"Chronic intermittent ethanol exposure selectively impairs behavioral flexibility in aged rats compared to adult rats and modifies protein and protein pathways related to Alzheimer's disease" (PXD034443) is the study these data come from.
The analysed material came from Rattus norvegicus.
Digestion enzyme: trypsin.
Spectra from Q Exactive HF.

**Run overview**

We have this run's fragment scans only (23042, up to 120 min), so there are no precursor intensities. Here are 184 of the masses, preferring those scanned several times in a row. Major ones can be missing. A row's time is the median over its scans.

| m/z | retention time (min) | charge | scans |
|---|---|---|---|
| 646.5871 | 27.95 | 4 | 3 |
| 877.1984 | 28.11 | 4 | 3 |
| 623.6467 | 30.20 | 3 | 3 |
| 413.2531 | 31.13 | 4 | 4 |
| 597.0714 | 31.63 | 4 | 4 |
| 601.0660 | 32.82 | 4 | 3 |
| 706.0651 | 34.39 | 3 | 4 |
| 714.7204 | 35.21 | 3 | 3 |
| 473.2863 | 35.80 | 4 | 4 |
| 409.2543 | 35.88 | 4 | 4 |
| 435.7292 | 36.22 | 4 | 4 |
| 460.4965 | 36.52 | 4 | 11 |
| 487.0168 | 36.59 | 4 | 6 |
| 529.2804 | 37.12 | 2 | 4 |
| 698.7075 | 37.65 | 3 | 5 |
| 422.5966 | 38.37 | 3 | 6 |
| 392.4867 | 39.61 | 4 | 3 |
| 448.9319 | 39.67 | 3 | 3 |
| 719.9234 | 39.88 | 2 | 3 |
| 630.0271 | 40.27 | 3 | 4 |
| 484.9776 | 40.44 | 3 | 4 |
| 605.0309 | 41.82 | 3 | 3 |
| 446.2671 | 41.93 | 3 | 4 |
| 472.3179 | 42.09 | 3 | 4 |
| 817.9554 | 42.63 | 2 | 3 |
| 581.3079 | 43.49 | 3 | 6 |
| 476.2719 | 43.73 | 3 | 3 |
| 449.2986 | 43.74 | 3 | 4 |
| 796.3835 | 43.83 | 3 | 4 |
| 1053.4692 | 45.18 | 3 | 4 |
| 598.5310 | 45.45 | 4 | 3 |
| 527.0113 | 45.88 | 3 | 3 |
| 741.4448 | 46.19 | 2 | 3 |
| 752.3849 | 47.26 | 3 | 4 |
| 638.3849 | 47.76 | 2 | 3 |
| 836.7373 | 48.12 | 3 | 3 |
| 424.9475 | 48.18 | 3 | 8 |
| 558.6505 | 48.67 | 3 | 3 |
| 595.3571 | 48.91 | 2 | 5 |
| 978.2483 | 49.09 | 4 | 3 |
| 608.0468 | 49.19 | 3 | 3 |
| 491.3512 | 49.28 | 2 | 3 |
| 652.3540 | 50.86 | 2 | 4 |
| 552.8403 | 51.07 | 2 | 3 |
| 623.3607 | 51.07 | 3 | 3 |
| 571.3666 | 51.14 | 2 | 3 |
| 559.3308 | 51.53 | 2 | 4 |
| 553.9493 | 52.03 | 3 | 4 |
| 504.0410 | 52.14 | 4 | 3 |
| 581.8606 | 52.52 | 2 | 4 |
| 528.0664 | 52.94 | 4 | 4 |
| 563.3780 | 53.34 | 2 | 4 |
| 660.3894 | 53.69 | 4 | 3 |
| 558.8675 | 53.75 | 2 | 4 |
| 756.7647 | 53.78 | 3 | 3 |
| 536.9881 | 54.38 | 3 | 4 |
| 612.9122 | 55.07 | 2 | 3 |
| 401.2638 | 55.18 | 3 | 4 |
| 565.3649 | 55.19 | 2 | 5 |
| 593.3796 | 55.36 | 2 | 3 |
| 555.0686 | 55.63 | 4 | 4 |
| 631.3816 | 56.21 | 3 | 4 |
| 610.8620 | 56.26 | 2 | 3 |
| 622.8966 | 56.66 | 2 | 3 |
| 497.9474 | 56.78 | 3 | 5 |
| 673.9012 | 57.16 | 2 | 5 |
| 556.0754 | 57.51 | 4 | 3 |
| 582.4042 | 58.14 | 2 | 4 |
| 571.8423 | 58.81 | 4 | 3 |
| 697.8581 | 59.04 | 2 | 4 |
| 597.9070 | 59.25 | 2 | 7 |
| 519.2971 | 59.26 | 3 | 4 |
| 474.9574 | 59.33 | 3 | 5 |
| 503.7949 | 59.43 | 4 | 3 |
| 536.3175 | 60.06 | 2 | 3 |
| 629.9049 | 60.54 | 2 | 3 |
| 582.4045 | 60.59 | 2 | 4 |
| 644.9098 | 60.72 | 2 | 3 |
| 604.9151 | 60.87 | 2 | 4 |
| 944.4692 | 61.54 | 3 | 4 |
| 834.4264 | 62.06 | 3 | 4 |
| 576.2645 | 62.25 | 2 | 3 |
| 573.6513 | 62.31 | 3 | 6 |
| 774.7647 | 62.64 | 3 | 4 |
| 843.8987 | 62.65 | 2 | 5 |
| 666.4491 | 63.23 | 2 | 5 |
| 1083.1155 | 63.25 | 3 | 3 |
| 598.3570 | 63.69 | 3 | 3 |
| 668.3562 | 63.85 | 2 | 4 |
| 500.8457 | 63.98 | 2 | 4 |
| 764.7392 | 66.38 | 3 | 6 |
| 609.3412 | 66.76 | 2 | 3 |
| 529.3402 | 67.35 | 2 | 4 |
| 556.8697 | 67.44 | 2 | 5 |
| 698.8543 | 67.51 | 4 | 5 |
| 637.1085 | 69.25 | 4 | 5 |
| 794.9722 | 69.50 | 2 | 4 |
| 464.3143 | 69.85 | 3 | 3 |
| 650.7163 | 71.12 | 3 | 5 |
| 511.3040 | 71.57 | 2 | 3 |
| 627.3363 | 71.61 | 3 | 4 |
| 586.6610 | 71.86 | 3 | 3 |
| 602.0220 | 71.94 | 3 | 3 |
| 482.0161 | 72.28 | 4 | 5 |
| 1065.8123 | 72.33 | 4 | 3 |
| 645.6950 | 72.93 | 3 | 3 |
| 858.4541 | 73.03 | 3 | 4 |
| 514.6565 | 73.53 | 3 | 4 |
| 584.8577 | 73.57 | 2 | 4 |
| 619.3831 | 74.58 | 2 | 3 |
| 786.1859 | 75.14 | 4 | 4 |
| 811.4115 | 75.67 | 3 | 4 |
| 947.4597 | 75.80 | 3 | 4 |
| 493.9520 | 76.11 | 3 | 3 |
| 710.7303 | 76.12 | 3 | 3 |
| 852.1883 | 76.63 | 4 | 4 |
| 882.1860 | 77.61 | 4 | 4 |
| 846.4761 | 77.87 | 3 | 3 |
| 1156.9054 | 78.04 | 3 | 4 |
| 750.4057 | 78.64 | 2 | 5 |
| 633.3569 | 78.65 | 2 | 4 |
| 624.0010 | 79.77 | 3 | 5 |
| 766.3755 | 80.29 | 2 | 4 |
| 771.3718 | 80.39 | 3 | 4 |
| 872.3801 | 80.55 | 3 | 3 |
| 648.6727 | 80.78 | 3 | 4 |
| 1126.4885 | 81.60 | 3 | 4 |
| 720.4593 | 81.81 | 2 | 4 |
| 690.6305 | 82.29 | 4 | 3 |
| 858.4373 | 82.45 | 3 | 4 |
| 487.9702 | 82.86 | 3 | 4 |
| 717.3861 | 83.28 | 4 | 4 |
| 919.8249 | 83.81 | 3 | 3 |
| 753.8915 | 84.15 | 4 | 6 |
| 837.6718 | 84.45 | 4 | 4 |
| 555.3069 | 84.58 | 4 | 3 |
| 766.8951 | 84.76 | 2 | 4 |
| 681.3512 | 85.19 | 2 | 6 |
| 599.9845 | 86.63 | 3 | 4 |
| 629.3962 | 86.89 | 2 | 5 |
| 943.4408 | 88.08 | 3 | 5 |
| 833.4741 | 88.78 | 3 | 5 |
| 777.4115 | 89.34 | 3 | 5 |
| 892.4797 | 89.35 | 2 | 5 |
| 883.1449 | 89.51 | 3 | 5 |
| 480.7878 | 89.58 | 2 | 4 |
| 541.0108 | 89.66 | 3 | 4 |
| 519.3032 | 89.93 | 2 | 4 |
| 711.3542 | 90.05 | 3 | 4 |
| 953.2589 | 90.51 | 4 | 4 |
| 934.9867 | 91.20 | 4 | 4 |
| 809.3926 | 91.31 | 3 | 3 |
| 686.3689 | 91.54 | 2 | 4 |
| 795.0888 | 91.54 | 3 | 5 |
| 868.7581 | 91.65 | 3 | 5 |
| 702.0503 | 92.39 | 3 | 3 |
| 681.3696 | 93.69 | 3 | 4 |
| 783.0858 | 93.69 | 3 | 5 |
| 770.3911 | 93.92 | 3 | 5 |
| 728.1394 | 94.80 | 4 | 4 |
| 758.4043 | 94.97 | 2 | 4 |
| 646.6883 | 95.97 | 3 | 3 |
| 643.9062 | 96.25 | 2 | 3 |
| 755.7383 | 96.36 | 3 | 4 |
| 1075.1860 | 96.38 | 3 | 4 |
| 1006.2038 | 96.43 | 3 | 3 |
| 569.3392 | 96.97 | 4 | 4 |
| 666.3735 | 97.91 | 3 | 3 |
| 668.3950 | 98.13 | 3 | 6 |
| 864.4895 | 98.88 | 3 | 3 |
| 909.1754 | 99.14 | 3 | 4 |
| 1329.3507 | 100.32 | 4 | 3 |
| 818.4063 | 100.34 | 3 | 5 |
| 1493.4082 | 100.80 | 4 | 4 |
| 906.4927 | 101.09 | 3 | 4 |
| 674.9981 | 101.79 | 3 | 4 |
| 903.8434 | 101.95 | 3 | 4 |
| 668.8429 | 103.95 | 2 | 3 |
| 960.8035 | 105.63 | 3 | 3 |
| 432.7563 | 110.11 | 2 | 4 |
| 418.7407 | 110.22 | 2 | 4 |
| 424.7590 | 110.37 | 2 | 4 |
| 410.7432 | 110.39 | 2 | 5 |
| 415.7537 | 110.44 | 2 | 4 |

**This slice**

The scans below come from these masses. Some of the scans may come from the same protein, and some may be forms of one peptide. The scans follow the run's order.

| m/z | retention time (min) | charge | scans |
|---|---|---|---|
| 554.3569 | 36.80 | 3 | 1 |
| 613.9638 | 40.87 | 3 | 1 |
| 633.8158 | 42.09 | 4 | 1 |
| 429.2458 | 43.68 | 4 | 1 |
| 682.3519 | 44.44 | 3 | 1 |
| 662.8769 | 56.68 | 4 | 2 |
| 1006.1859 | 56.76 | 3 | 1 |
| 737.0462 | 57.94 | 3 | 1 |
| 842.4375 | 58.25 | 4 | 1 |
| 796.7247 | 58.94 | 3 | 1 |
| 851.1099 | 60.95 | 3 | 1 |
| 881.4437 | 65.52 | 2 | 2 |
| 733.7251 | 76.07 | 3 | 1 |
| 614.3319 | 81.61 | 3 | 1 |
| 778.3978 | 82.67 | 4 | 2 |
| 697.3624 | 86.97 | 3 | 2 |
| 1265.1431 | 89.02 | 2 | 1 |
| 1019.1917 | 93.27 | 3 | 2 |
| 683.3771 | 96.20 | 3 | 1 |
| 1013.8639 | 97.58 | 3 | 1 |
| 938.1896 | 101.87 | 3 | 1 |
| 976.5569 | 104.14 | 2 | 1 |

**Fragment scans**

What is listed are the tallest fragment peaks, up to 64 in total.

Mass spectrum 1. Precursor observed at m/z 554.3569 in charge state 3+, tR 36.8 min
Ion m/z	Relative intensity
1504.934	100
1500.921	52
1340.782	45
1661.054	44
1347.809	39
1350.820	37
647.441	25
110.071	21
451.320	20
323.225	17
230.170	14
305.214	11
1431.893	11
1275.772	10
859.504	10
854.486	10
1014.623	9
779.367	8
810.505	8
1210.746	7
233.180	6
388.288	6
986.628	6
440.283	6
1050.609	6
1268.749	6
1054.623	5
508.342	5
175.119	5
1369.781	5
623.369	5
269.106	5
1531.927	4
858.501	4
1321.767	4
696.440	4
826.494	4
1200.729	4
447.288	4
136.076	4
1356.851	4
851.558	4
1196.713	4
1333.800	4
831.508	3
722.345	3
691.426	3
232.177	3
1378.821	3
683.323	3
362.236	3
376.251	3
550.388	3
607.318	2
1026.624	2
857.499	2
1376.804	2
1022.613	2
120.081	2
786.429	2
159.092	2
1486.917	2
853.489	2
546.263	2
Interpretation: [+304.2071]-GGK[+304.2071]YPVK[+304.2071] (0.90)
Ion assignments: 136.076 (Y immonium); 305.214 (tag ion); 362.236 (b1); 451.320 (y1); 550.388 (y2); 647.441 (y3); 810.505 (y4); 851.558 (b3); 986.628 (a4); 1014.623 (b4); 1210.746 (b6); 1661.054 (precursor)

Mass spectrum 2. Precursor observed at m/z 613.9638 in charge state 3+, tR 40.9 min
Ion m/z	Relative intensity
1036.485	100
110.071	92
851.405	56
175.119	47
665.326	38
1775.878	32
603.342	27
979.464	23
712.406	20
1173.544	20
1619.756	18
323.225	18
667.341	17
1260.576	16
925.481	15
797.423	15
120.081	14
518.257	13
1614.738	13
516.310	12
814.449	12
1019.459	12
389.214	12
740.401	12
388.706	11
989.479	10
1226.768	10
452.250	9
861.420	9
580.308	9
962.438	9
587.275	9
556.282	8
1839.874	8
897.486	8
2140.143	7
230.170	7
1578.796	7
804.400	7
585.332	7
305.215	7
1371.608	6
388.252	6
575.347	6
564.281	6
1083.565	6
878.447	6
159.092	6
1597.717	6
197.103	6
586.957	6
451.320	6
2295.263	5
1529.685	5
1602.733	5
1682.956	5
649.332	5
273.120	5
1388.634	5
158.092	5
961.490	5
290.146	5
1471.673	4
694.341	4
Interpretation: [+304.2071]-M[+15.9949]QSHGQWFEVDR (0.99)
Ion assignments: 110.071 (H immonium); 120.081 (F immonium); 158.092 (y1-NH3); 159.092 (W immonium); 175.119 (y1); 273.120 (y2-NH3); 290.146 (y2); 305.215 (tag ion); 389.214 (y3); 452.250 (b1); 516.310 (b2-CH4SO); 518.257 (y4); 580.308 (b2); 587.275 (y9(2+)); 603.342 (b3-CH4SO); 649.332 (b3-H2O); 665.326 (y5); 667.341 (b3); 740.401 (b4-CH4SO); 797.423 (b5-CH4SO); 804.400 (b4); 851.405 (y6); 861.420 (b5); 925.481 (b6-CH4SO); 961.490 (a6); 962.438 (y7-NH3); 979.464 (y7); 989.479 (b6); 1019.459 (y8-NH3); 1036.485 (y8); 1173.544 (y9); 1260.576 (y10); 1371.608 (y11-NH3); 1388.634 (y11); 1839.874 (precursor)

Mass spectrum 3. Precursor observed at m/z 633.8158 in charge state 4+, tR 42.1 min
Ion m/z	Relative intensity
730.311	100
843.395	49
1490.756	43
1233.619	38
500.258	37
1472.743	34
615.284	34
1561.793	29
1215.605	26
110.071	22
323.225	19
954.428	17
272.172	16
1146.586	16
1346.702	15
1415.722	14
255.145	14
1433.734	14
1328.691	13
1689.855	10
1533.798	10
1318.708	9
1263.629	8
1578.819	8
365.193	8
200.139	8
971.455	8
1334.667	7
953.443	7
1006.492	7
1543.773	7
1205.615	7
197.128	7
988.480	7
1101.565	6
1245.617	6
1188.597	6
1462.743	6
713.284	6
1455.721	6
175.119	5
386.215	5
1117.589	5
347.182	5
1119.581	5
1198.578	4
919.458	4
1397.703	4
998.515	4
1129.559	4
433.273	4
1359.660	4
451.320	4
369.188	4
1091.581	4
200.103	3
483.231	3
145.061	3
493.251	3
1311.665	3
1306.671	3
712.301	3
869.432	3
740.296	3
Interpretation: [+304.2071]-N[+0.9840]LHQSNFSLSGAQIDDNNPR (0.80); else [+304.2071]-NLHQSN[+0.9840]FSLSGAQIDDNNPR (0.15)
The site of the modification is ambiguous.
Ion assignments, taking the likeliest candidate: 110.071 (H immonium); 145.061 (int(SG)); 175.119 (y1); 200.103 (int(AQ)); 255.145 (y2-NH3); 272.172 (y2); 369.188 (y3-NH3); 386.215 (y3); 483.231 (y4-NH3); 500.258 (y4); 615.284 (y5); 712.301 (y6-H2O); 713.284 (y6-NH3); 730.311 (y6); 843.395 (y7); 953.443 (y8-H2O); 954.428 (y8-NH3); 971.455 (y8); 1129.559 (b7-NH3); 1146.586 (b7); 1205.615 (a8); 1215.605 (b8-H2O); 1233.619 (b8); 1318.708 (a9); 1328.691 (b9-H2O); 1346.702 (b9); 1415.722 (b10-H2O); 1433.734 (b10); 1472.743 (b11-H2O); 1490.756 (b11); 1533.798 (a12); 1543.773 (b12-H2O); 1561.793 (b12); 1689.855 (b13)

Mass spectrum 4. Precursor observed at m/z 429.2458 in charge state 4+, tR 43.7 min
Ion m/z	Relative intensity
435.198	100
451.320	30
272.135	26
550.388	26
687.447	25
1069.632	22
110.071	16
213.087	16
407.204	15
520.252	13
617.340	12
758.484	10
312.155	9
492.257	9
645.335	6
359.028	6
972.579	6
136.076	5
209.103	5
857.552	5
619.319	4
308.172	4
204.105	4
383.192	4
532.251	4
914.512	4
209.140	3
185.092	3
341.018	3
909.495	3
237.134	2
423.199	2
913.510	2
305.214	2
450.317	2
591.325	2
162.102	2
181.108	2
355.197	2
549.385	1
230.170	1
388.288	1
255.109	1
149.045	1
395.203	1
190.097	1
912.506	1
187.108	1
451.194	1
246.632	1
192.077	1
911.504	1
Interpretation: RDYPLPDVAHVK[+304.2071] (0.99)
Ion assignments: 110.071 (H immonium); 136.076 (Y immonium); 181.108 (int(AH-CO)); 185.092 (int(PD-CO)); 209.103 (int(AH)); 209.140 (int(HV-CO)); 213.087 (int(PD)); 237.134 (int(HV)); 255.109 (b2-NH3); 272.135 (b2); 305.214 (tag ion); 308.172 (int(VAH)); 312.155 (int(PDV)); 383.192 (int(PDVA)); 407.204 (a3); 423.199 (int(DVAH)); 435.198 (b3); 451.320 (y1); 520.252 (int(PDVAH)); 532.251 (b4); 550.388 (y2); 617.340 (a5); 619.319 (int(PDVAHV)); 645.335 (b5); 687.447 (y3); 758.484 (y4); 857.552 (y5); 972.579 (y6); 1069.632 (y7)

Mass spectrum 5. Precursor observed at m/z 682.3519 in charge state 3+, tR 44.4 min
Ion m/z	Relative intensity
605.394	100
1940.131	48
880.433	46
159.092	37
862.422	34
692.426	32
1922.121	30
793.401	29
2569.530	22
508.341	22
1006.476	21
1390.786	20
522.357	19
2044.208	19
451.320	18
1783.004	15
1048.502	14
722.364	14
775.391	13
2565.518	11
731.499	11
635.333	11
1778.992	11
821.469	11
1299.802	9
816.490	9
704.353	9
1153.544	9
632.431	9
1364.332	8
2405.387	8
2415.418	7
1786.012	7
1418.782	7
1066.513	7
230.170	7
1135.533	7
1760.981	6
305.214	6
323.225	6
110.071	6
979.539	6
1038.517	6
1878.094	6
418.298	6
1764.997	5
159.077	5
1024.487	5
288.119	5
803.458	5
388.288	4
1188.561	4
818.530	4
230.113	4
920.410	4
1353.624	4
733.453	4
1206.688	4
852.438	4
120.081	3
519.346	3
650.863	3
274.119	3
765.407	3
Interpretation: [+304.2071]-GSGESASWSAESPGK[+304.2071] (0.99)
Ion assignments: 159.077 (int(SA)); 159.092 (W immonium); 274.119 (int(SW)); 288.119 (int(ESA)); 305.214 (tag ion); 451.320 (y1); 508.341 (y2); 605.394 (y3); 635.333 (b4); 692.426 (y4); 704.353 (b5-H2O); 722.364 (b5); 765.407 (a6); 775.391 (b6-H2O); 793.401 (b6); 803.458 (y5-H2O); 821.469 (y5); 852.438 (a7); 862.422 (b7-H2O); 880.433 (b7); 979.539 (y7); 1038.517 (a8); 1048.502 (b8-H2O); 1066.513 (b8); 1135.533 (b9-H2O); 1153.544 (b9); 1353.624 (b11)

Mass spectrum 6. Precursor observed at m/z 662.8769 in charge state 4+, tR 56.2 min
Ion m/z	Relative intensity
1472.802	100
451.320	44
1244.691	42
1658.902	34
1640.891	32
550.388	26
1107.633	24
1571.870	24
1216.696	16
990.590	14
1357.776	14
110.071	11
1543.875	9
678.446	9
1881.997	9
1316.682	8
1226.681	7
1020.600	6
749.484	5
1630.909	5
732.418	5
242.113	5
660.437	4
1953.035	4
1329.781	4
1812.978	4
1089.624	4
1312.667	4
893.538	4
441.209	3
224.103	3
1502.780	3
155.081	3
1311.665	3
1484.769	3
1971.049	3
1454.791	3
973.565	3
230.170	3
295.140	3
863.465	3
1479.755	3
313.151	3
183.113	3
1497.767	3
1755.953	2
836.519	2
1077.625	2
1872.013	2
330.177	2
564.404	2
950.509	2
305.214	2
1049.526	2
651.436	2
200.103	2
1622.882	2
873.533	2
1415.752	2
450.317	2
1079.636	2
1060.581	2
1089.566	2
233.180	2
Interpretation: none found

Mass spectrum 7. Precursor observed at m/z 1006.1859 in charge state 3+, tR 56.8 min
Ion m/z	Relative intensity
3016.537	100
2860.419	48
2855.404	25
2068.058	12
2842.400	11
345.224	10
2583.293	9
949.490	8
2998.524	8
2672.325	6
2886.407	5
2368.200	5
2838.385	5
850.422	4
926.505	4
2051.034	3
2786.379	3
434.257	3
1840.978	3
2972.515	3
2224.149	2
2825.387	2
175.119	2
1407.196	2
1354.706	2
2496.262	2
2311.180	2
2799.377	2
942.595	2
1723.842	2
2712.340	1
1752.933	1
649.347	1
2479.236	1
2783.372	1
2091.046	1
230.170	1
Interpretation: [+304.2071]-ESQGSGVPMSGPNLSTTRPIQQDLGR (0.90)
Ion assignments: 175.119 (y1); 345.224 (y3); 434.257 (b1); 649.347 (b3); 850.422 (b6); 926.505 (y8); 949.490 (b7); 1354.706 (y12-NH3); 1752.933 (y16); 2051.034 (y19-NH3); 2068.058 (y19); 2091.046 (b18); 2224.149 (y21); 2311.180 (y22); 2368.200 (y23); 2479.236 (y24-NH3); 2496.262 (y24); 2583.293 (y25); 2672.325 (b23); 2825.387 (b25-NH3); 3016.537 (precursor)

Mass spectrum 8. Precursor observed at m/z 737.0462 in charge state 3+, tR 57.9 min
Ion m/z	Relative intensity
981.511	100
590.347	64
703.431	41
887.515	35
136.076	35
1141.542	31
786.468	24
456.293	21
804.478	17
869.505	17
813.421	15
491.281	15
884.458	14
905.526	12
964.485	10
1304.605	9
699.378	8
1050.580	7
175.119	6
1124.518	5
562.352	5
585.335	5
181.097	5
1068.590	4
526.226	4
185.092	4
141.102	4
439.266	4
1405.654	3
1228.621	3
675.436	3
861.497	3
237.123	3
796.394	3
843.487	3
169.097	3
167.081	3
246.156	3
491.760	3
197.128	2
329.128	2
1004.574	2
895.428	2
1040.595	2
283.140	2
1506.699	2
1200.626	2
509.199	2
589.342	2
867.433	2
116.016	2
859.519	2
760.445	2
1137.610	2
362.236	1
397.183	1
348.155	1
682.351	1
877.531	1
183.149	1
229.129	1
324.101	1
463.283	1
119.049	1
Interpretation: [+304.2071]-GEVITTYC[+57.0215]PANNEPIAR (0.99)
Ion assignments: 136.076 (Y immonium); 141.102 (int(PA-CO)); 169.097 (int(PA)); 175.119 (y1); 229.129 (y2-NH3); 246.156 (y2); 283.140 (int(PAN)); 324.101 (int(YC[+57.0215])); 329.128 (int(C[+57.0215]PA)); 362.236 (b1); 397.183 (int(PANN)); 439.266 (y4-NH3); 456.293 (y4); 463.283 (a2); 491.281 (b2); 526.226 (int(PANNE)); 562.352 (a3); 585.335 (y5); 590.347 (b3); 675.436 (a4); 682.351 (y6-NH3); 699.378 (y6); 703.431 (b4); 786.468 (b5-H2O); 796.394 (y7-NH3); 804.478 (b5); 813.421 (y7); 867.433 (y8-NH3); 877.531 (a6); 884.458 (y8); 887.515 (b6-H2O); 905.526 (b6); 964.485 (y9-NH3); 981.511 (y9); 1040.595 (a7); 1050.580 (b7-H2O); 1068.590 (b7); 1124.518 (y10-NH3); 1141.542 (y10); 1200.626 (a8); 1228.621 (b8); 1304.605 (y11); 1405.654 (y12); 1506.699 (y13)

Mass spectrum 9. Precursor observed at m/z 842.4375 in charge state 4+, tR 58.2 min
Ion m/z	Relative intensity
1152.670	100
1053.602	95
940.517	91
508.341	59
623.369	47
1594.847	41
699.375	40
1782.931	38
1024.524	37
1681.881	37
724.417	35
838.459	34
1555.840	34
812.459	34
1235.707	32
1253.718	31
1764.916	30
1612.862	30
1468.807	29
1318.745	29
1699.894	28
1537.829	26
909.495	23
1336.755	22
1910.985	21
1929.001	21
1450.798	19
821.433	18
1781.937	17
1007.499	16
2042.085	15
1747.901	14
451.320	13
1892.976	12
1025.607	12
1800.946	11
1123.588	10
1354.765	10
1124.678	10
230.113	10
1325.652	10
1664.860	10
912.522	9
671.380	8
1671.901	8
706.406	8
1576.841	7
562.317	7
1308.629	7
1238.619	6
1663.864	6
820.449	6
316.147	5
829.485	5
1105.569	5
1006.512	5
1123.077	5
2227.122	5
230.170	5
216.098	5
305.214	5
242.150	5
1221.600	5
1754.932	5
Interpretation: [+304.2071]-QEHLQLVTTNSGSTQLSDVDANTDGK[+304.2071] (0.99)
Ion assignments: 216.098 (int(TN)); 230.113 (int(TQ)); 242.150 (int(LQ)); 305.214 (tag ion); 451.320 (y1); 508.341 (y2); 562.317 (b2); 623.369 (y3); 671.380 (a3); 699.375 (b3); 706.406 (y4-H2O); 724.417 (y4); 812.459 (b4); 820.449 (y5-H2O); 821.433 (y5-NH3); 838.459 (y5); 909.495 (y6); 912.522 (a5); 940.517 (b5); 1006.512 (y7-H2O); 1007.499 (y7-NH3); 1024.524 (y7); 1025.607 (a6); 1053.602 (b6); 1123.588 (y8); 1124.678 (a7); 1152.670 (b7); 1221.600 (y9-NH3); 1235.707 (b8-H2O); 1238.619 (y9); 1253.718 (b8); 1308.629 (y10-NH3); 1325.652 (y10); 1336.755 (b9-H2O); 1354.765 (b9); 1450.798 (b10-H2O); 1468.807 (b10); 1537.829 (b11-H2O); 1555.840 (b11); 1594.847 (b12-H2O); 1612.862 (b12); 1671.901 (a13); 1681.881 (b13-H2O); 1699.894 (b13); 1782.931 (b14-H2O); 1800.946 (b14); 1910.985 (b15-H2O); 1929.001 (b15); 2042.085 (b16); 2227.122 (b18-NH3)

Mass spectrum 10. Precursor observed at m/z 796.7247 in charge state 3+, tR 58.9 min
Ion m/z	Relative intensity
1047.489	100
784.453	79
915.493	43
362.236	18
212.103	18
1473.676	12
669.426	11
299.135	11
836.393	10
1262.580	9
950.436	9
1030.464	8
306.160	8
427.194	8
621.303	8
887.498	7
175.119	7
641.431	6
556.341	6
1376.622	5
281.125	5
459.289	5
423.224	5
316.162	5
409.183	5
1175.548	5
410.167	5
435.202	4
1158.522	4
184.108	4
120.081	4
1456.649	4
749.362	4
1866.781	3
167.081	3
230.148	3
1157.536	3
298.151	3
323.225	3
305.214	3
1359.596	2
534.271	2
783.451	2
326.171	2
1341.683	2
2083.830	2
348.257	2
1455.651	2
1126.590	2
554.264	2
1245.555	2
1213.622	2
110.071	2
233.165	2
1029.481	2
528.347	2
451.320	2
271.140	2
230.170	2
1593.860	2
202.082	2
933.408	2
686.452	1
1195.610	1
Interpretation: [+304.2071]-GPPIDMPNSQPNSQSVEMR (0.99)
Ion assignments: 175.119 (y1); 184.108 (int(PN-CO)); 202.082 (int(NS)); 212.103 (int(PN)); 281.125 (int(PNS-H2O)); 299.135 (int(PNS)); 305.214 (tag ion); 306.160 (y2); 326.171 (int(PID)); 362.236 (b1); 423.224 (int(PPID)); 427.194 (int(PNSQ)); 435.202 (y3); 459.289 (b2); 528.347 (a3); 534.271 (y4); 554.264 (int(PPIDM)); 556.341 (b3); 621.303 (y5); 641.431 (a4); 669.426 (b4); 749.362 (y6); 784.453 (b5); 836.393 (y7); 887.498 (a6); 915.493 (b6); 933.408 (y8-NH3); 950.436 (y8); 1029.481 (y9-H2O); 1030.464 (y9-NH3); 1047.489 (y9); 1126.590 (b8); 1157.536 (y10-H2O); 1158.522 (y10-NH3); 1175.548 (y10); 1195.610 (b9-H2O); 1213.622 (b9); 1245.555 (y11-NH3); 1262.580 (y11); 1341.683 (b10); 1359.596 (y12-NH3); 1376.622 (y12); 1456.649 (y13-NH3); 1473.676 (y13)

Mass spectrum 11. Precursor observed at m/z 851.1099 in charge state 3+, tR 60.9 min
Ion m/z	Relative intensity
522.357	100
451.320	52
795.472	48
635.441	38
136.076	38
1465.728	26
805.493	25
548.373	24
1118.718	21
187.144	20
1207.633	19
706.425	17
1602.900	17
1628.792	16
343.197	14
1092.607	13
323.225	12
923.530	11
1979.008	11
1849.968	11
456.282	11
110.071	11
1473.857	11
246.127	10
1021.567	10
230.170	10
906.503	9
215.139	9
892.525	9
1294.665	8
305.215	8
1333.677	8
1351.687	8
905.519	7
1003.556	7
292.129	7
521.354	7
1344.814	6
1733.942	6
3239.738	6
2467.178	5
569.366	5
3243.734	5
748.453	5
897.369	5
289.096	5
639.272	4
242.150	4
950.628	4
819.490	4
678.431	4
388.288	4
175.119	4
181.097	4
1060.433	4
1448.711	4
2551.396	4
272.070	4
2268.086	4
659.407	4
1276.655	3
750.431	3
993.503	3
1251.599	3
Interpretation: TLQIIHVSEADSGNYQC[+57.0215]IAK[+304.2071] (0.99)
Ion assignments: 110.071 (H immonium); 136.076 (Y immonium); 187.144 (a2); 215.139 (b2); 242.150 (int(LQ)); 289.096 (int(QC[+57.0215])); 292.129 (int(YQ)); 305.215 (tag ion); 343.197 (b3); 451.320 (y1); 456.282 (b4); 522.357 (y2); 569.366 (b5); 635.441 (y3); 678.431 (a6); 706.425 (b6); 795.472 (y4); 805.493 (b7); 892.525 (b8); 906.503 (y5-NH3); 923.530 (y5); 1003.556 (b9-H2O); 1021.567 (b9); 1092.607 (b10); 1207.633 (b11); 1276.655 (b12-H2O); 1294.665 (b12); 1333.677 (b13-H2O); 1351.687 (b13); 1448.711 (b14-NH3); 1465.728 (b14); 1628.792 (b15)

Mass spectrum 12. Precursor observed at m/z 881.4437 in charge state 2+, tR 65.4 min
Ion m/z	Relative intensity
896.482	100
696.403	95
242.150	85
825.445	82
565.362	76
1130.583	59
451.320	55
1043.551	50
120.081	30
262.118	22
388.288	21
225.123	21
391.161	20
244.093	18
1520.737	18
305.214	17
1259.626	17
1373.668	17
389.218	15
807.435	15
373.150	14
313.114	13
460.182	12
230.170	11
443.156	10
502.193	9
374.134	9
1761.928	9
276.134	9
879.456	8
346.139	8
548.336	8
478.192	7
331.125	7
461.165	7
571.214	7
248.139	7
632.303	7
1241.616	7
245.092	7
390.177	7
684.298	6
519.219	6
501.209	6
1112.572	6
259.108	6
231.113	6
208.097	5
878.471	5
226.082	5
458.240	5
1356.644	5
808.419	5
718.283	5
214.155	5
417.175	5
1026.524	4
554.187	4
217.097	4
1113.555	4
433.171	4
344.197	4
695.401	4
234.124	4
Interpretation: IQFNESFAEMNK[+304.2071] (0.99)
Ion assignments: 120.081 (F immonium); 214.155 (a2); 225.123 (b2-NH3); 226.082 (int(NE-H2O)); 234.124 (int(FN-CO)); 242.150 (b2); 244.093 (int(NE)); 248.139 (int(QF-CO)); 262.118 (int(FN)); 276.134 (int(QF)); 305.214 (tag ion); 313.114 (int(NES-H2O)); 331.125 (int(NES)); 373.150 (int(FNE-H2O)); 389.218 (b3); 390.177 (int(QFN)); 391.161 (int(FNE)); 451.320 (y1); 478.192 (int(FNES)); 519.219 (int(QFNE)); 548.336 (y2-NH3); 565.362 (y2); 632.303 (b5); 696.403 (y3); 807.435 (y4-H2O); 808.419 (y4-NH3); 825.445 (y4); 878.471 (y5-H2O); 879.456 (y5-NH3); 896.482 (y5); 1026.524 (y6-NH3); 1043.551 (y6); 1112.572 (y7-H2O); 1113.555 (y7-NH3); 1130.583 (y7); 1241.616 (y8-H2O); 1259.626 (y8); 1356.644 (y9-NH3); 1373.668 (y9); 1520.737 (y10)

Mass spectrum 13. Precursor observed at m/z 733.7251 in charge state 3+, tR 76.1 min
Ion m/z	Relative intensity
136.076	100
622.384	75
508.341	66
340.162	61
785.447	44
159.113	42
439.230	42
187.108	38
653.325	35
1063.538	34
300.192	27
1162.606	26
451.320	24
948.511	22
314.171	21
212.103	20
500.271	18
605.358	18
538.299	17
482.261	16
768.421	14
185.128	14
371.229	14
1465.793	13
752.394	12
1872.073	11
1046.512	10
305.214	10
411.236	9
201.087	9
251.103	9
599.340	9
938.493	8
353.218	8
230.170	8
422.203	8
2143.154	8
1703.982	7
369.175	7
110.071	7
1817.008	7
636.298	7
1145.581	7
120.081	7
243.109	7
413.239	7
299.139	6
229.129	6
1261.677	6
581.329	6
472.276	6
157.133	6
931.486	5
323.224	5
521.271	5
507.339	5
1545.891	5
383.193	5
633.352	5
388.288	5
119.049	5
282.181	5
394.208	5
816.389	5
Interpretation: SVLAEVPNQVVDYYNGK[+304.2071] (0.99)
Ion assignments: 136.076 (Y immonium); 157.133 (int(LA-CO)); 159.113 (a2); 185.128 (int(LA)); 187.108 (b2); 201.087 (int(AE)); 212.103 (int(PN)); 243.109 (int(NQ)); 282.181 (b3-H2O); 300.192 (b3); 305.214 (tag ion); 314.171 (int(LAE)); 340.162 (int(PNQ)); 353.218 (b4-H2O); 371.229 (b4); 413.239 (int(VLAE)); 439.230 (int(VPNQ)); 451.320 (y1); 472.276 (a5); 482.261 (b5-H2O); 500.271 (b5); 508.341 (y2); 538.299 (int(PNQVV)); 581.329 (b6-H2O); 599.340 (b6); 605.358 (y3-NH3); 622.384 (y3); 653.325 (int(PNQVVD)); 752.394 (y10(2+)); 768.421 (y4-NH3); 785.447 (y4); 931.486 (y5-NH3); 938.493 (b9); 948.511 (y5); 1046.512 (y6-NH3); 1063.538 (y6); 1145.581 (y7-NH3); 1162.606 (y7); 1261.677 (y8)

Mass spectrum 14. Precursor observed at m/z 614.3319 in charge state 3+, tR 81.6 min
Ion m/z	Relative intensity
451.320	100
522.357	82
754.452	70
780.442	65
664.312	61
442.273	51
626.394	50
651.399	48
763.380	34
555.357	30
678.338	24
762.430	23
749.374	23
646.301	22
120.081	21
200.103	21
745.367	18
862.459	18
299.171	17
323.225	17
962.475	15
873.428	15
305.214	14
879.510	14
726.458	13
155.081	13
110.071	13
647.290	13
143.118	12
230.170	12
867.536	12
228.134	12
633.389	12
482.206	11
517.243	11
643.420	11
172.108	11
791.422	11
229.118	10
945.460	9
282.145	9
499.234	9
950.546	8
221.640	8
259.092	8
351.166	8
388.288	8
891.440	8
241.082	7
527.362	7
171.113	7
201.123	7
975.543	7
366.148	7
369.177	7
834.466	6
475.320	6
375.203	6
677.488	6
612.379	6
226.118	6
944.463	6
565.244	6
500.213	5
Interpretation: QAVSMFVQAVEEAK[+304.2071] (0.99)
Ion assignments: 120.081 (F immonium); 143.118 (int(AV-CO)); 171.113 (int(AV)); 172.108 (a2); 200.103 (b2); 201.123 (int(VE-CO)); 228.134 (int(VQ)); 229.118 (int(VE)); 241.082 (int(EE-H2O)); 259.092 (int(EE)); 282.145 (b3-NH3); 299.171 (b3); 305.214 (tag ion); 366.148 (int(SMF)); 369.177 (b4-NH3); 375.203 (int(FVQ)); 451.320 (y1); 499.234 (b5-H2O); 500.213 (b5-NH3); 517.243 (b5); 522.357 (y2); 633.389 (y3-H2O); 646.301 (b6-H2O); 647.290 (b6-NH3); 651.399 (y3); 664.312 (b6); 745.367 (b7-H2O); 762.430 (y4-H2O); 763.380 (b7); 780.442 (y4); 873.428 (b8-H2O); 879.510 (y5); 891.440 (b8); 944.463 (b9-H2O); 950.546 (y6); 962.475 (b9)

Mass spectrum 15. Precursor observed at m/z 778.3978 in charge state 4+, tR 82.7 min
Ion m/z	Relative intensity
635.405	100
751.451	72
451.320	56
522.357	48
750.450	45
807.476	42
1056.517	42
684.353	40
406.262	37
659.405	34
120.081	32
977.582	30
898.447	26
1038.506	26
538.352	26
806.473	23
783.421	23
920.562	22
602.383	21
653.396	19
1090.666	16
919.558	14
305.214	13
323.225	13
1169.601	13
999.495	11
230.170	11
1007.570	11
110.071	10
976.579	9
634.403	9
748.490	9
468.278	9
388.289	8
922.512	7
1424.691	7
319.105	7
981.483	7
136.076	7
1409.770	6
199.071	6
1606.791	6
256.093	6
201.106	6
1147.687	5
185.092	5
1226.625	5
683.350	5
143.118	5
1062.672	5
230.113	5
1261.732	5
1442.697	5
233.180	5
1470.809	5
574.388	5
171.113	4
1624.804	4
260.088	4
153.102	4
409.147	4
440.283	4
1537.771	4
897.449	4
Interpretation: [+304.2071]-YTDVDTGLGTDLSMTTQSGDLPSK[+304.2071] (0.99)
Ion assignments: 136.076 (Y immonium); 143.118 (int(GL-CO)); 171.113 (int(GL)); 185.092 (int(PS)); 230.113 (int(TQ)); 260.088 (int(SGD)); 305.214 (tag ion); 440.283 (a1); 451.320 (y1); 468.278 (b1); 538.352 (y2); 635.405 (y3); 684.353 (b3); 748.490 (y4); 783.421 (b4); 898.447 (b5); 981.483 (b6-H2O); 999.495 (b6); 1007.570 (y7); 1038.506 (b7-H2O); 1056.517 (b7); 1169.601 (b8); 1226.625 (b9); 1424.691 (b11-H2O); 1442.697 (b11); 1537.771 (b12-H2O); 1624.804 (b13-H2O)

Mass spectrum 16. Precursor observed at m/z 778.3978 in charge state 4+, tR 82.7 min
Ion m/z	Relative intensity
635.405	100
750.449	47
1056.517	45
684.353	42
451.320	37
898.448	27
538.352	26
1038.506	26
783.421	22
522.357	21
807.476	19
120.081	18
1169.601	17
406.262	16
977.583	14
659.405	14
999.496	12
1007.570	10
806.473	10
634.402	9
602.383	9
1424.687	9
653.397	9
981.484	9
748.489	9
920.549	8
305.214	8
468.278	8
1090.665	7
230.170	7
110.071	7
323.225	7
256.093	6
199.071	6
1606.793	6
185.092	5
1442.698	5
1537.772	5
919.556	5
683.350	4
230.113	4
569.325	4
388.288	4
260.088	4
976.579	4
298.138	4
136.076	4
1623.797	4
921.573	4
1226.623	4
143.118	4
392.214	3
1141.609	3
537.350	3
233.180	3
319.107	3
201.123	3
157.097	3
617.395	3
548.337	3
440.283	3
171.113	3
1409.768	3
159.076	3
The same precursor as scan 15 and at about the same time. The peaks in common include scan 15's b8, b9, b11, y1, y2, y3, y4 and y7.
Interpretation: [+304.2071]-YTDVDTGLGTDLSMTTQSGDLPSK[+304.2071] (0.99)
Ion assignments: 136.076 (Y immonium); 143.118 (int(GL-CO)); 157.097 (int(PS-CO)); 159.076 (int(TG)); 171.113 (int(GL)); 185.092 (int(PS)); 201.123 (int(LS)); 230.113 (int(TQ)); 260.088 (int(SGD)); 305.214 (tag ion); 440.283 (a1); 451.320 (y1); 468.278 (b1); 538.352 (y2); 569.325 (b2); 617.395 (y3-H2O); 635.405 (y3); 684.353 (b3); 748.489 (y4); 783.421 (b4); 898.448 (b5); 981.484 (b6-H2O); 999.496 (b6); 1007.570 (y7); 1038.506 (b7-H2O); 1056.517 (b7); 1141.609 (a8); 1169.601 (b8); 1226.623 (b9); 1424.687 (b11-H2O); 1442.698 (b11); 1537.772 (b12-H2O)

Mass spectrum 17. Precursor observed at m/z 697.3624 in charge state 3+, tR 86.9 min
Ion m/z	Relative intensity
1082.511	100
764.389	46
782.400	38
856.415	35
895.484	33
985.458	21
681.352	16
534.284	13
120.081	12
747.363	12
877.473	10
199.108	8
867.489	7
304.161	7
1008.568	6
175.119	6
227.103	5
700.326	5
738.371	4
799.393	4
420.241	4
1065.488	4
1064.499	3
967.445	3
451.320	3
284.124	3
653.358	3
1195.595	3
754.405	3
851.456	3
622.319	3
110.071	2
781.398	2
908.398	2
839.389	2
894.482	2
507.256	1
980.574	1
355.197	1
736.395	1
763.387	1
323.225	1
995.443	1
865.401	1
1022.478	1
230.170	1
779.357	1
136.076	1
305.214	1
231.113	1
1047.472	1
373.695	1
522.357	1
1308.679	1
Interpretation: [+304.2071]-DNFTLIPEGVN[-17.0265]GIEER (0.70); else another sequence or form (0.30)
Ion assignments: 120.081 (F immonium); 175.119 (y1); 199.108 (int(PE-CO)); 227.103 (int(PE)); 284.124 (int(PEG)); 304.161 (y2); 305.214 (tag ion); 420.241 (b1); 534.284 (b2); 653.358 (a3); 681.352 (b3); 700.326 (y6); 754.405 (a4); 764.389 (b4-H2O); 782.400 (b4); 799.393 (y7); 839.389 (y8-NH3); 856.415 (y8); 867.489 (a5); 877.473 (b5-H2O); 895.484 (b5); 967.445 (y9-H2O); 980.574 (a6); 985.458 (y9); 1008.568 (b6); 1064.499 (y10-H2O); 1065.488 (y10-NH3); 1082.511 (y10); 1195.595 (y11); 1308.679 (y12)

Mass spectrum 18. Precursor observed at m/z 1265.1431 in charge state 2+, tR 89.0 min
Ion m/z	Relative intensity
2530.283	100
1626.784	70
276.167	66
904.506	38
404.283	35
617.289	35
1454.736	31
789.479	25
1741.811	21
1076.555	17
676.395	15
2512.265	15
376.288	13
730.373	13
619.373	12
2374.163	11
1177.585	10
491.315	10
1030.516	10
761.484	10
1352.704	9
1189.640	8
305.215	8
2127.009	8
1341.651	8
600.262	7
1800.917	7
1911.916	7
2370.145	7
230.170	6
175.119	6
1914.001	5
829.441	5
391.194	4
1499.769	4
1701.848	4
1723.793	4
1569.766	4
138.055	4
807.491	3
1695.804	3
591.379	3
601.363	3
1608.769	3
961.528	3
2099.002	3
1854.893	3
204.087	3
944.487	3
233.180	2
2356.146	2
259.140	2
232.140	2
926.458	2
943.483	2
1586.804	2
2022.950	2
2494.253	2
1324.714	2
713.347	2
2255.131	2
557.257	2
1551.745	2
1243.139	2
Interpretation: [+304.2071]-VSQGLN[+0.9840]GDLYFSNVLPEDTR (0.99)
Ion assignments: 175.119 (y1); 259.140 (y2-NH3); 276.167 (y2); 305.215 (tag ion); 376.288 (a1); 391.194 (y3); 404.283 (b1); 491.315 (b2); 591.379 (a3); 600.262 (y5-NH3); 601.363 (b3-H2O); 617.289 (y5); 619.373 (b3); 676.395 (b4); 713.347 (y6-NH3); 730.373 (y6); 761.484 (a5); 789.479 (b5); 829.441 (y7); 904.506 (b6); 926.458 (y8-NH3); 943.483 (y8); 961.528 (b7); 1030.516 (y9); 1076.555 (b8); 1177.585 (y10); 1189.640 (b9); 1324.714 (a10); 1352.704 (b10); 1499.769 (b11); 1551.745 (y13-NH3); 1569.766 (b12-NH3); 1586.804 (b12); 1723.793 (y15-NH3)

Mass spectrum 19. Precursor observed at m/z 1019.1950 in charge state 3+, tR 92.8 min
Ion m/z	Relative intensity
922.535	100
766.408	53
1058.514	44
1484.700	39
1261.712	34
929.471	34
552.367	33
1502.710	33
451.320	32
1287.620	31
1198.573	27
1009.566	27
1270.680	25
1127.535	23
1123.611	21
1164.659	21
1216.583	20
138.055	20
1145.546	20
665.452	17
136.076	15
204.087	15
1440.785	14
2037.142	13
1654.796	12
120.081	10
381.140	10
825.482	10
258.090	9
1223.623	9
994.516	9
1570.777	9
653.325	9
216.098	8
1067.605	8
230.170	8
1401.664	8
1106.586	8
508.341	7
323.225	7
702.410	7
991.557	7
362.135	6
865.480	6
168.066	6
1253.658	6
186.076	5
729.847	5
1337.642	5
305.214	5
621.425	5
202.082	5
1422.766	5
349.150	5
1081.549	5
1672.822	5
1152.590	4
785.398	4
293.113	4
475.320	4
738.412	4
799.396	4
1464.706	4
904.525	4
Interpretation: [+304.2071]-M[+15.9949]SNIYESAANTLGIFNSPC[+57.0215]LTK[+304.2071] (0.99)
Ion assignments: 120.081 (F immonium); 136.076 (Y immonium); 202.082 (int(SN)); 216.098 (int(NT)); 258.090 (int(PC[+57.0215])); 293.113 (int(YE)); 305.214 (tag ion); 349.150 (int(FNS)); 451.320 (y1); 552.367 (y2); 653.325 (b3); 665.452 (y3); 702.410 (b4-CH4SO); 738.412 (a4); 766.408 (b4); 825.482 (y4); 904.525 (y5-H2O); 922.535 (y5); 929.471 (b5); 991.557 (y6-H2O); 994.516 (b6-CH4SO); 1009.566 (y6); 1058.514 (b6); 1081.549 (b7-CH4SO); 1106.586 (y7-NH3); 1123.611 (y7); 1127.535 (b7-H2O); 1145.546 (b7); 1152.590 (b8-CH4SO); 1198.573 (b8-H2O); 1216.583 (b8); 1223.623 (b9-CH4SO); 1253.658 (y8-NH3); 1270.680 (y8); 1287.620 (b9); 1401.664 (b10); 1422.766 (y10-H2O); 1440.785 (y10); 1484.700 (b11-H2O); 1502.710 (b11); 1654.796 (b13-H2O); 1672.822 (b13)

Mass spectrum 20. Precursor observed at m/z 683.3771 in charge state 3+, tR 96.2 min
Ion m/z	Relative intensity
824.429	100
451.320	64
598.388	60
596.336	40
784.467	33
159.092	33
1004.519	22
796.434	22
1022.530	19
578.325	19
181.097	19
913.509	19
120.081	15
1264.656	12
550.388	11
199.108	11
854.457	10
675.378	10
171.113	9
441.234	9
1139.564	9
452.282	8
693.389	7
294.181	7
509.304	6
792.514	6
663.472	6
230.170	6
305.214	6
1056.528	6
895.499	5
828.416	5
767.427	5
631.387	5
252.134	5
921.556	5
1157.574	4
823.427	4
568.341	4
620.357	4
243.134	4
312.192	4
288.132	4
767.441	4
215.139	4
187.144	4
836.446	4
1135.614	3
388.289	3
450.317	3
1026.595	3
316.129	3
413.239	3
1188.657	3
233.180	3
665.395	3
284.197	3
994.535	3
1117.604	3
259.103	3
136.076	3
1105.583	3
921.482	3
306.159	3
Interpretation: [+304.2071]-FGSPMPTIEWFK[+304.2071] (0.99)
Ion assignments: 120.081 (F immonium); 159.092 (W immonium); 171.113 (int(PT-CO)); 181.097 (int(PT-H2O)); 187.144 (int(TI-CO)); 199.108 (int(PT)); 215.139 (int(TI)); 243.134 (int(IE)); 288.132 (int(EW-CO)); 294.181 (int(PTI-H2O)); 305.214 (tag ion); 312.192 (int(PTI)); 316.129 (int(EW)); 441.234 (int(PTIE)); 451.320 (y1); 452.282 (b1); 509.304 (b2); 568.341 (a3); 578.325 (b3-H2O); 596.336 (b3); 598.388 (y2); 665.395 (a4); 675.378 (b4-H2O); 693.389 (b4); 767.441 (y3-NH3); 784.467 (y3); 796.434 (a5); 824.429 (b5); 895.499 (y4-H2O); 913.509 (y4); 921.482 (b6); 994.535 (a7); 1004.519 (b7-H2O); 1022.530 (b7); 1026.595 (y5); 1117.604 (b8-H2O); 1135.614 (b8); 1264.656 (b9)

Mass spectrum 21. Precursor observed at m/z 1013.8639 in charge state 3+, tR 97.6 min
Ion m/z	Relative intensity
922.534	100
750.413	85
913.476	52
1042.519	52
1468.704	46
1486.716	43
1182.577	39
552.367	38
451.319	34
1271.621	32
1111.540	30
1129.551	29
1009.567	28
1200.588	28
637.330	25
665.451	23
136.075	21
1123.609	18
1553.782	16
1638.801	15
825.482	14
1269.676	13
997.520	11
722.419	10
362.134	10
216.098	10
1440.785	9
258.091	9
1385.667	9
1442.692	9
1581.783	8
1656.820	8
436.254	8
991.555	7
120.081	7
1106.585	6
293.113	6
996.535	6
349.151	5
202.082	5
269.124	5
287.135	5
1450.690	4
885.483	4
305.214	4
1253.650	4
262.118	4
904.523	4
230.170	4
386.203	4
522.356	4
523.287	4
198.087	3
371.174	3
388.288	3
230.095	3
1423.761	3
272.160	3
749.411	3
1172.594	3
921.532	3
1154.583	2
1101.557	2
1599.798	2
Compared with scan 19, this peptide measures about 15.99 Da lighter. Shared peaks include that scan's y1, y2, y3, y4, y5, y6, y7 and y10. Shifted by that mass: that scan's b3 to 637.330, b4 to 750.413, b5 to 913.476, b6 to 1042.519, b7 to 1129.551.
Interpretation: [+304.2071]-MSNIYESAANTLGIFNSPC[+57.0215]LTK[+304.2071] (0.99)
Ion assignments: 120.081 (F immonium); 136.075 (Y immonium); 198.087 (int(NT-H2O)); 202.082 (int(SN)); 216.098 (int(NT)); 230.095 (int(PC[+57.0215]-CO)); 258.091 (int(PC[+57.0215])); 262.118 (int(FN)); 269.124 (int(ANT-H2O)); 272.160 (int(TLG)); 287.135 (int(ANT)); 293.113 (int(YE)); 305.214 (tag ion); 349.151 (int(FNS)); 371.174 (int(PC[+57.0215]L)); 386.203 (int(NTLG)); 436.254 (b1); 451.319 (y1); 523.287 (b2); 552.367 (y2); 637.330 (b3); 665.451 (y3); 722.419 (a4); 750.413 (b4); 825.482 (y4); 885.483 (a5); 904.523 (y5-H2O); 913.476 (b5); 922.534 (y5); 991.555 (y6-H2O); 1009.567 (y6); 1042.519 (b6); 1101.557 (a7); 1106.585 (y7-NH3); 1111.540 (b7-H2O); 1123.609 (y7); 1129.551 (b7); 1172.594 (a8); 1182.577 (b8-H2O); 1200.588 (b8); 1253.650 (y8-NH3); 1271.621 (b9); 1385.667 (b10); 1423.761 (y10-NH3); 1440.785 (y10); 1468.704 (b11-H2O); 1486.716 (b11); 1581.783 (b12-H2O); 1599.798 (b12); 1638.801 (b13-H2O); 1656.820 (b13)

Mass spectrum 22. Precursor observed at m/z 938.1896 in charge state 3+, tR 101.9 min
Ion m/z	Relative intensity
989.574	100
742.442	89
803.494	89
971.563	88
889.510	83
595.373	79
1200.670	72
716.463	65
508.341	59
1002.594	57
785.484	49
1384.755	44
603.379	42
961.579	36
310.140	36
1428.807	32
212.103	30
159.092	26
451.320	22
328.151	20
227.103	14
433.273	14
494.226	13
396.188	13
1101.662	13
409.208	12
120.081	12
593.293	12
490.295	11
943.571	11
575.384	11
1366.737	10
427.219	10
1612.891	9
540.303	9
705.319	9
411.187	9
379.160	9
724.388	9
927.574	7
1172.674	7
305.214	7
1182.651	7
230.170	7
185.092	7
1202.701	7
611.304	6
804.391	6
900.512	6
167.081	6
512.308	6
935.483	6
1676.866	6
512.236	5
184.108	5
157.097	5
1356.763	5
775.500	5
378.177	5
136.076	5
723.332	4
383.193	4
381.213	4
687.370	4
Interpretation: [+304.2071]-QGILSWPNPSPETVLFFSGK[+304.2071] (0.99)
Ion assignments: 120.081 (F immonium); 157.097 (int(PS-CO)); 159.092 (W immonium); 167.081 (int(PS-H2O)); 184.108 (int(PN-CO)); 185.092 (int(PS)); 212.103 (int(PN)); 227.103 (int(PE)); 305.214 (tag ion); 310.140 (int(PET-H2O)); 328.151 (int(PET)); 396.188 (int(PNPS)); 411.187 (int(PSPE)); 427.219 (int(PETV)); 433.273 (b1); 451.320 (y1); 490.295 (b2); 508.341 (y2); 512.236 (int(PSPET)); 540.303 (int(PETVL)); 575.384 (a3); 595.373 (y3); 603.379 (b3); 611.304 (int(PSPETV)); 687.370 (int(PETVLF)); 716.463 (b4); 742.442 (y4); 775.500 (a5); 785.484 (b5-H2O); 803.494 (b5); 889.510 (y5); 961.579 (a6); 971.563 (b6-H2O); 989.574 (b6); 1002.594 (y6); 1101.662 (y7); 1172.674 (a8); 1182.651 (b8-H2O); 1200.670 (b8); 1202.701 (y8); 1356.763 (a10); 1366.737 (b10-H2O); 1384.755 (b10); 1428.807 (y10); 1612.891 (y12)

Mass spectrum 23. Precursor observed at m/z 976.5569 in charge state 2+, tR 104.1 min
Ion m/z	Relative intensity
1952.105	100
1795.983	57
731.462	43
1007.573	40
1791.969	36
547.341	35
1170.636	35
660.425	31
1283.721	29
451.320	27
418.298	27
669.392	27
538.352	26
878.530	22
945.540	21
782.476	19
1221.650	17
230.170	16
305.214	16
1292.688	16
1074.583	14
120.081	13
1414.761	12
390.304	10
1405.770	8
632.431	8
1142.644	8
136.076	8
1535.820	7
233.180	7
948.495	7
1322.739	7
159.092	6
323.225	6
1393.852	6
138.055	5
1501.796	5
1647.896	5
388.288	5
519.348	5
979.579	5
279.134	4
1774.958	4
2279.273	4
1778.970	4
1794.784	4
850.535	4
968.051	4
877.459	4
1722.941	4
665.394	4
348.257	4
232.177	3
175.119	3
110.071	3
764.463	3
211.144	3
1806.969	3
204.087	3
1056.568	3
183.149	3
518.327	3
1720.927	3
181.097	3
Interpretation: [+304.2071]-LELAFEYLMSK[+304.2071] (0.99)
Ion assignments: 120.081 (F immonium); 136.076 (Y immonium); 305.214 (tag ion); 390.304 (a1); 418.298 (b1); 451.320 (y1); 519.348 (a2); 538.352 (y2); 547.341 (b2); 632.431 (a3); 660.425 (b3); 669.392 (y3); 731.462 (b4); 764.463 (y4-H2O); 782.476 (y4); 850.535 (a5); 878.530 (b5); 945.540 (y5); 968.051 (precursor-NH3(2+)); 979.579 (a6); 1007.573 (b6); 1056.568 (y6-H2O); 1074.583 (y6); 1142.644 (a7); 1170.636 (b7); 1221.650 (y7); 1283.721 (b8); 1292.688 (y8); 1405.770 (y9); 1414.761 (b9); 1501.796 (b10); 1952.105 (precursor)

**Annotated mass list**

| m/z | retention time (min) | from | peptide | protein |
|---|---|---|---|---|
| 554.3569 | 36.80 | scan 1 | [+304.2071]-GGK[+304.2071]YPVK[+304.2071] | Nrcam |
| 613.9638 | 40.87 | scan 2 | [+304.2071]-M[+15.9949]QSHGQWFEVDR | Cpne4 |
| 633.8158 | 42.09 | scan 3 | [+304.2071]-N[+0.9840]LHQSNFSLSGAQIDDNNPR (site uncertain) | Crmp1 |
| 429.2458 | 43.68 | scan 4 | RDYPLPDVAHVK[+304.2071] | Cox4i1 |
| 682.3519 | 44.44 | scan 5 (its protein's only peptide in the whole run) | [+304.2071]-GSGESASWSAESPGK[+304.2071] | Gab2 (rests on one peptide) |
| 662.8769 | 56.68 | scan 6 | unknown | - |
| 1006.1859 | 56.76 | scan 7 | [+304.2071]-ESQGSGVPMSGPNLSTTRPIQQDLGR | Cacna1a |
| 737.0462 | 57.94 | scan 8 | [+304.2071]-GEVITTYC[+57.0215]PANNEPIAR | Aldh7a1 |
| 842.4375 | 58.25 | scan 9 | [+304.2071]-QEHLQLVTTNSGSTQLSDVDANTDGK[+304.2071] | Tp53bp1 |
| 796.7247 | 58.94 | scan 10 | [+304.2071]-GPPIDMPNSQPNSQSVEMR | Cacna1a |
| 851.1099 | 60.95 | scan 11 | TLQIIHVSEADSGNYQC[+57.0215]IAK[+304.2071] | Nrcam |
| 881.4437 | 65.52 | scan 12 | IQFNESFAEMNK[+304.2071] | Cox4i1 |
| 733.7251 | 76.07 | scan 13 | SVLAEVPNQVVDYYNGK[+304.2071] | Cpne4 |
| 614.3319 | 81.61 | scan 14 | QAVSMFVQAVEEAK[+304.2071] | Aldh7a1 |
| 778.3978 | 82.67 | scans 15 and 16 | [+304.2071]-YTDVDTGLGTDLSMTTQSGDLPSK[+304.2071] | Cacna1a |
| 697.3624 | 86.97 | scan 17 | [+304.2071]-DNFTLIPEGVN[-17.0265]GIEER (uncertain) | Crmp1, if the peptide is right |
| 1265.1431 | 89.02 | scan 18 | [+304.2071]-VSQGLN[+0.9840]GDLYFSNVLPEDTR | Nrcam |
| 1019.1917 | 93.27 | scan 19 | [+304.2071]-M[+15.9949]SNIYESAANTLGIFNSPC[+57.0215]LTK[+304.2071] | Cpne4 |
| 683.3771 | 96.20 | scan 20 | [+304.2071]-FGSPMPTIEWFK[+304.2071] | Nrcam |
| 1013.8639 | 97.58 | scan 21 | [+304.2071]-MSNIYESAANTLGIFNSPC[+57.0215]LTK[+304.2071] | Cpne4 |
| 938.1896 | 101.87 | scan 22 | [+304.2071]-QGILSWPNPSPETVLFFSGK[+304.2071] | Tmem94 |
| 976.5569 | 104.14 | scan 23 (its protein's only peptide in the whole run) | [+304.2071]-LELAFEYLMSK[+304.2071] | Snx17 (rests on one peptide) |

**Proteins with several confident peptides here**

- Scans 1, 11, 18 and 20: 4 peptides of Neuronal cell adhesion molecule (Nrcam, P97686). These scans cover residues 194-213, 324-343, 479-490 and 1105-1111 of its 1214 residues.
- Scans 2, 13, 19 and 21: 3 peptides of Copine 4 (Cpne4, A0ABK0LVU1). These scans cover residues 22-43, 70-81 and 540-556 of its 575 residues.
- Scans 4 and 12: 2 peptides of Cytochrome c oxidase subunit 4 isoform 1, mitochondrial (Cox4i1, P10888). These scans cover residues 42-53 and 84-95 of its 169 residues.
- Scans 7, 10, 15 and 16: 3 peptides of Voltage-dependent P/Q-type calcium channel subunit alpha-1A (Cacna1a, P54282). These scans cover residues 989-1014, 2002-2020 and 2122-2145 of its 2212 residues.
- Scans 8 and 14: 2 peptides of Alpha-aminoadipic semialdehyde dehydrogenase (Aldh7a1, Q64057). These scans cover residues 63-79 and 376-389 of its 539 residues.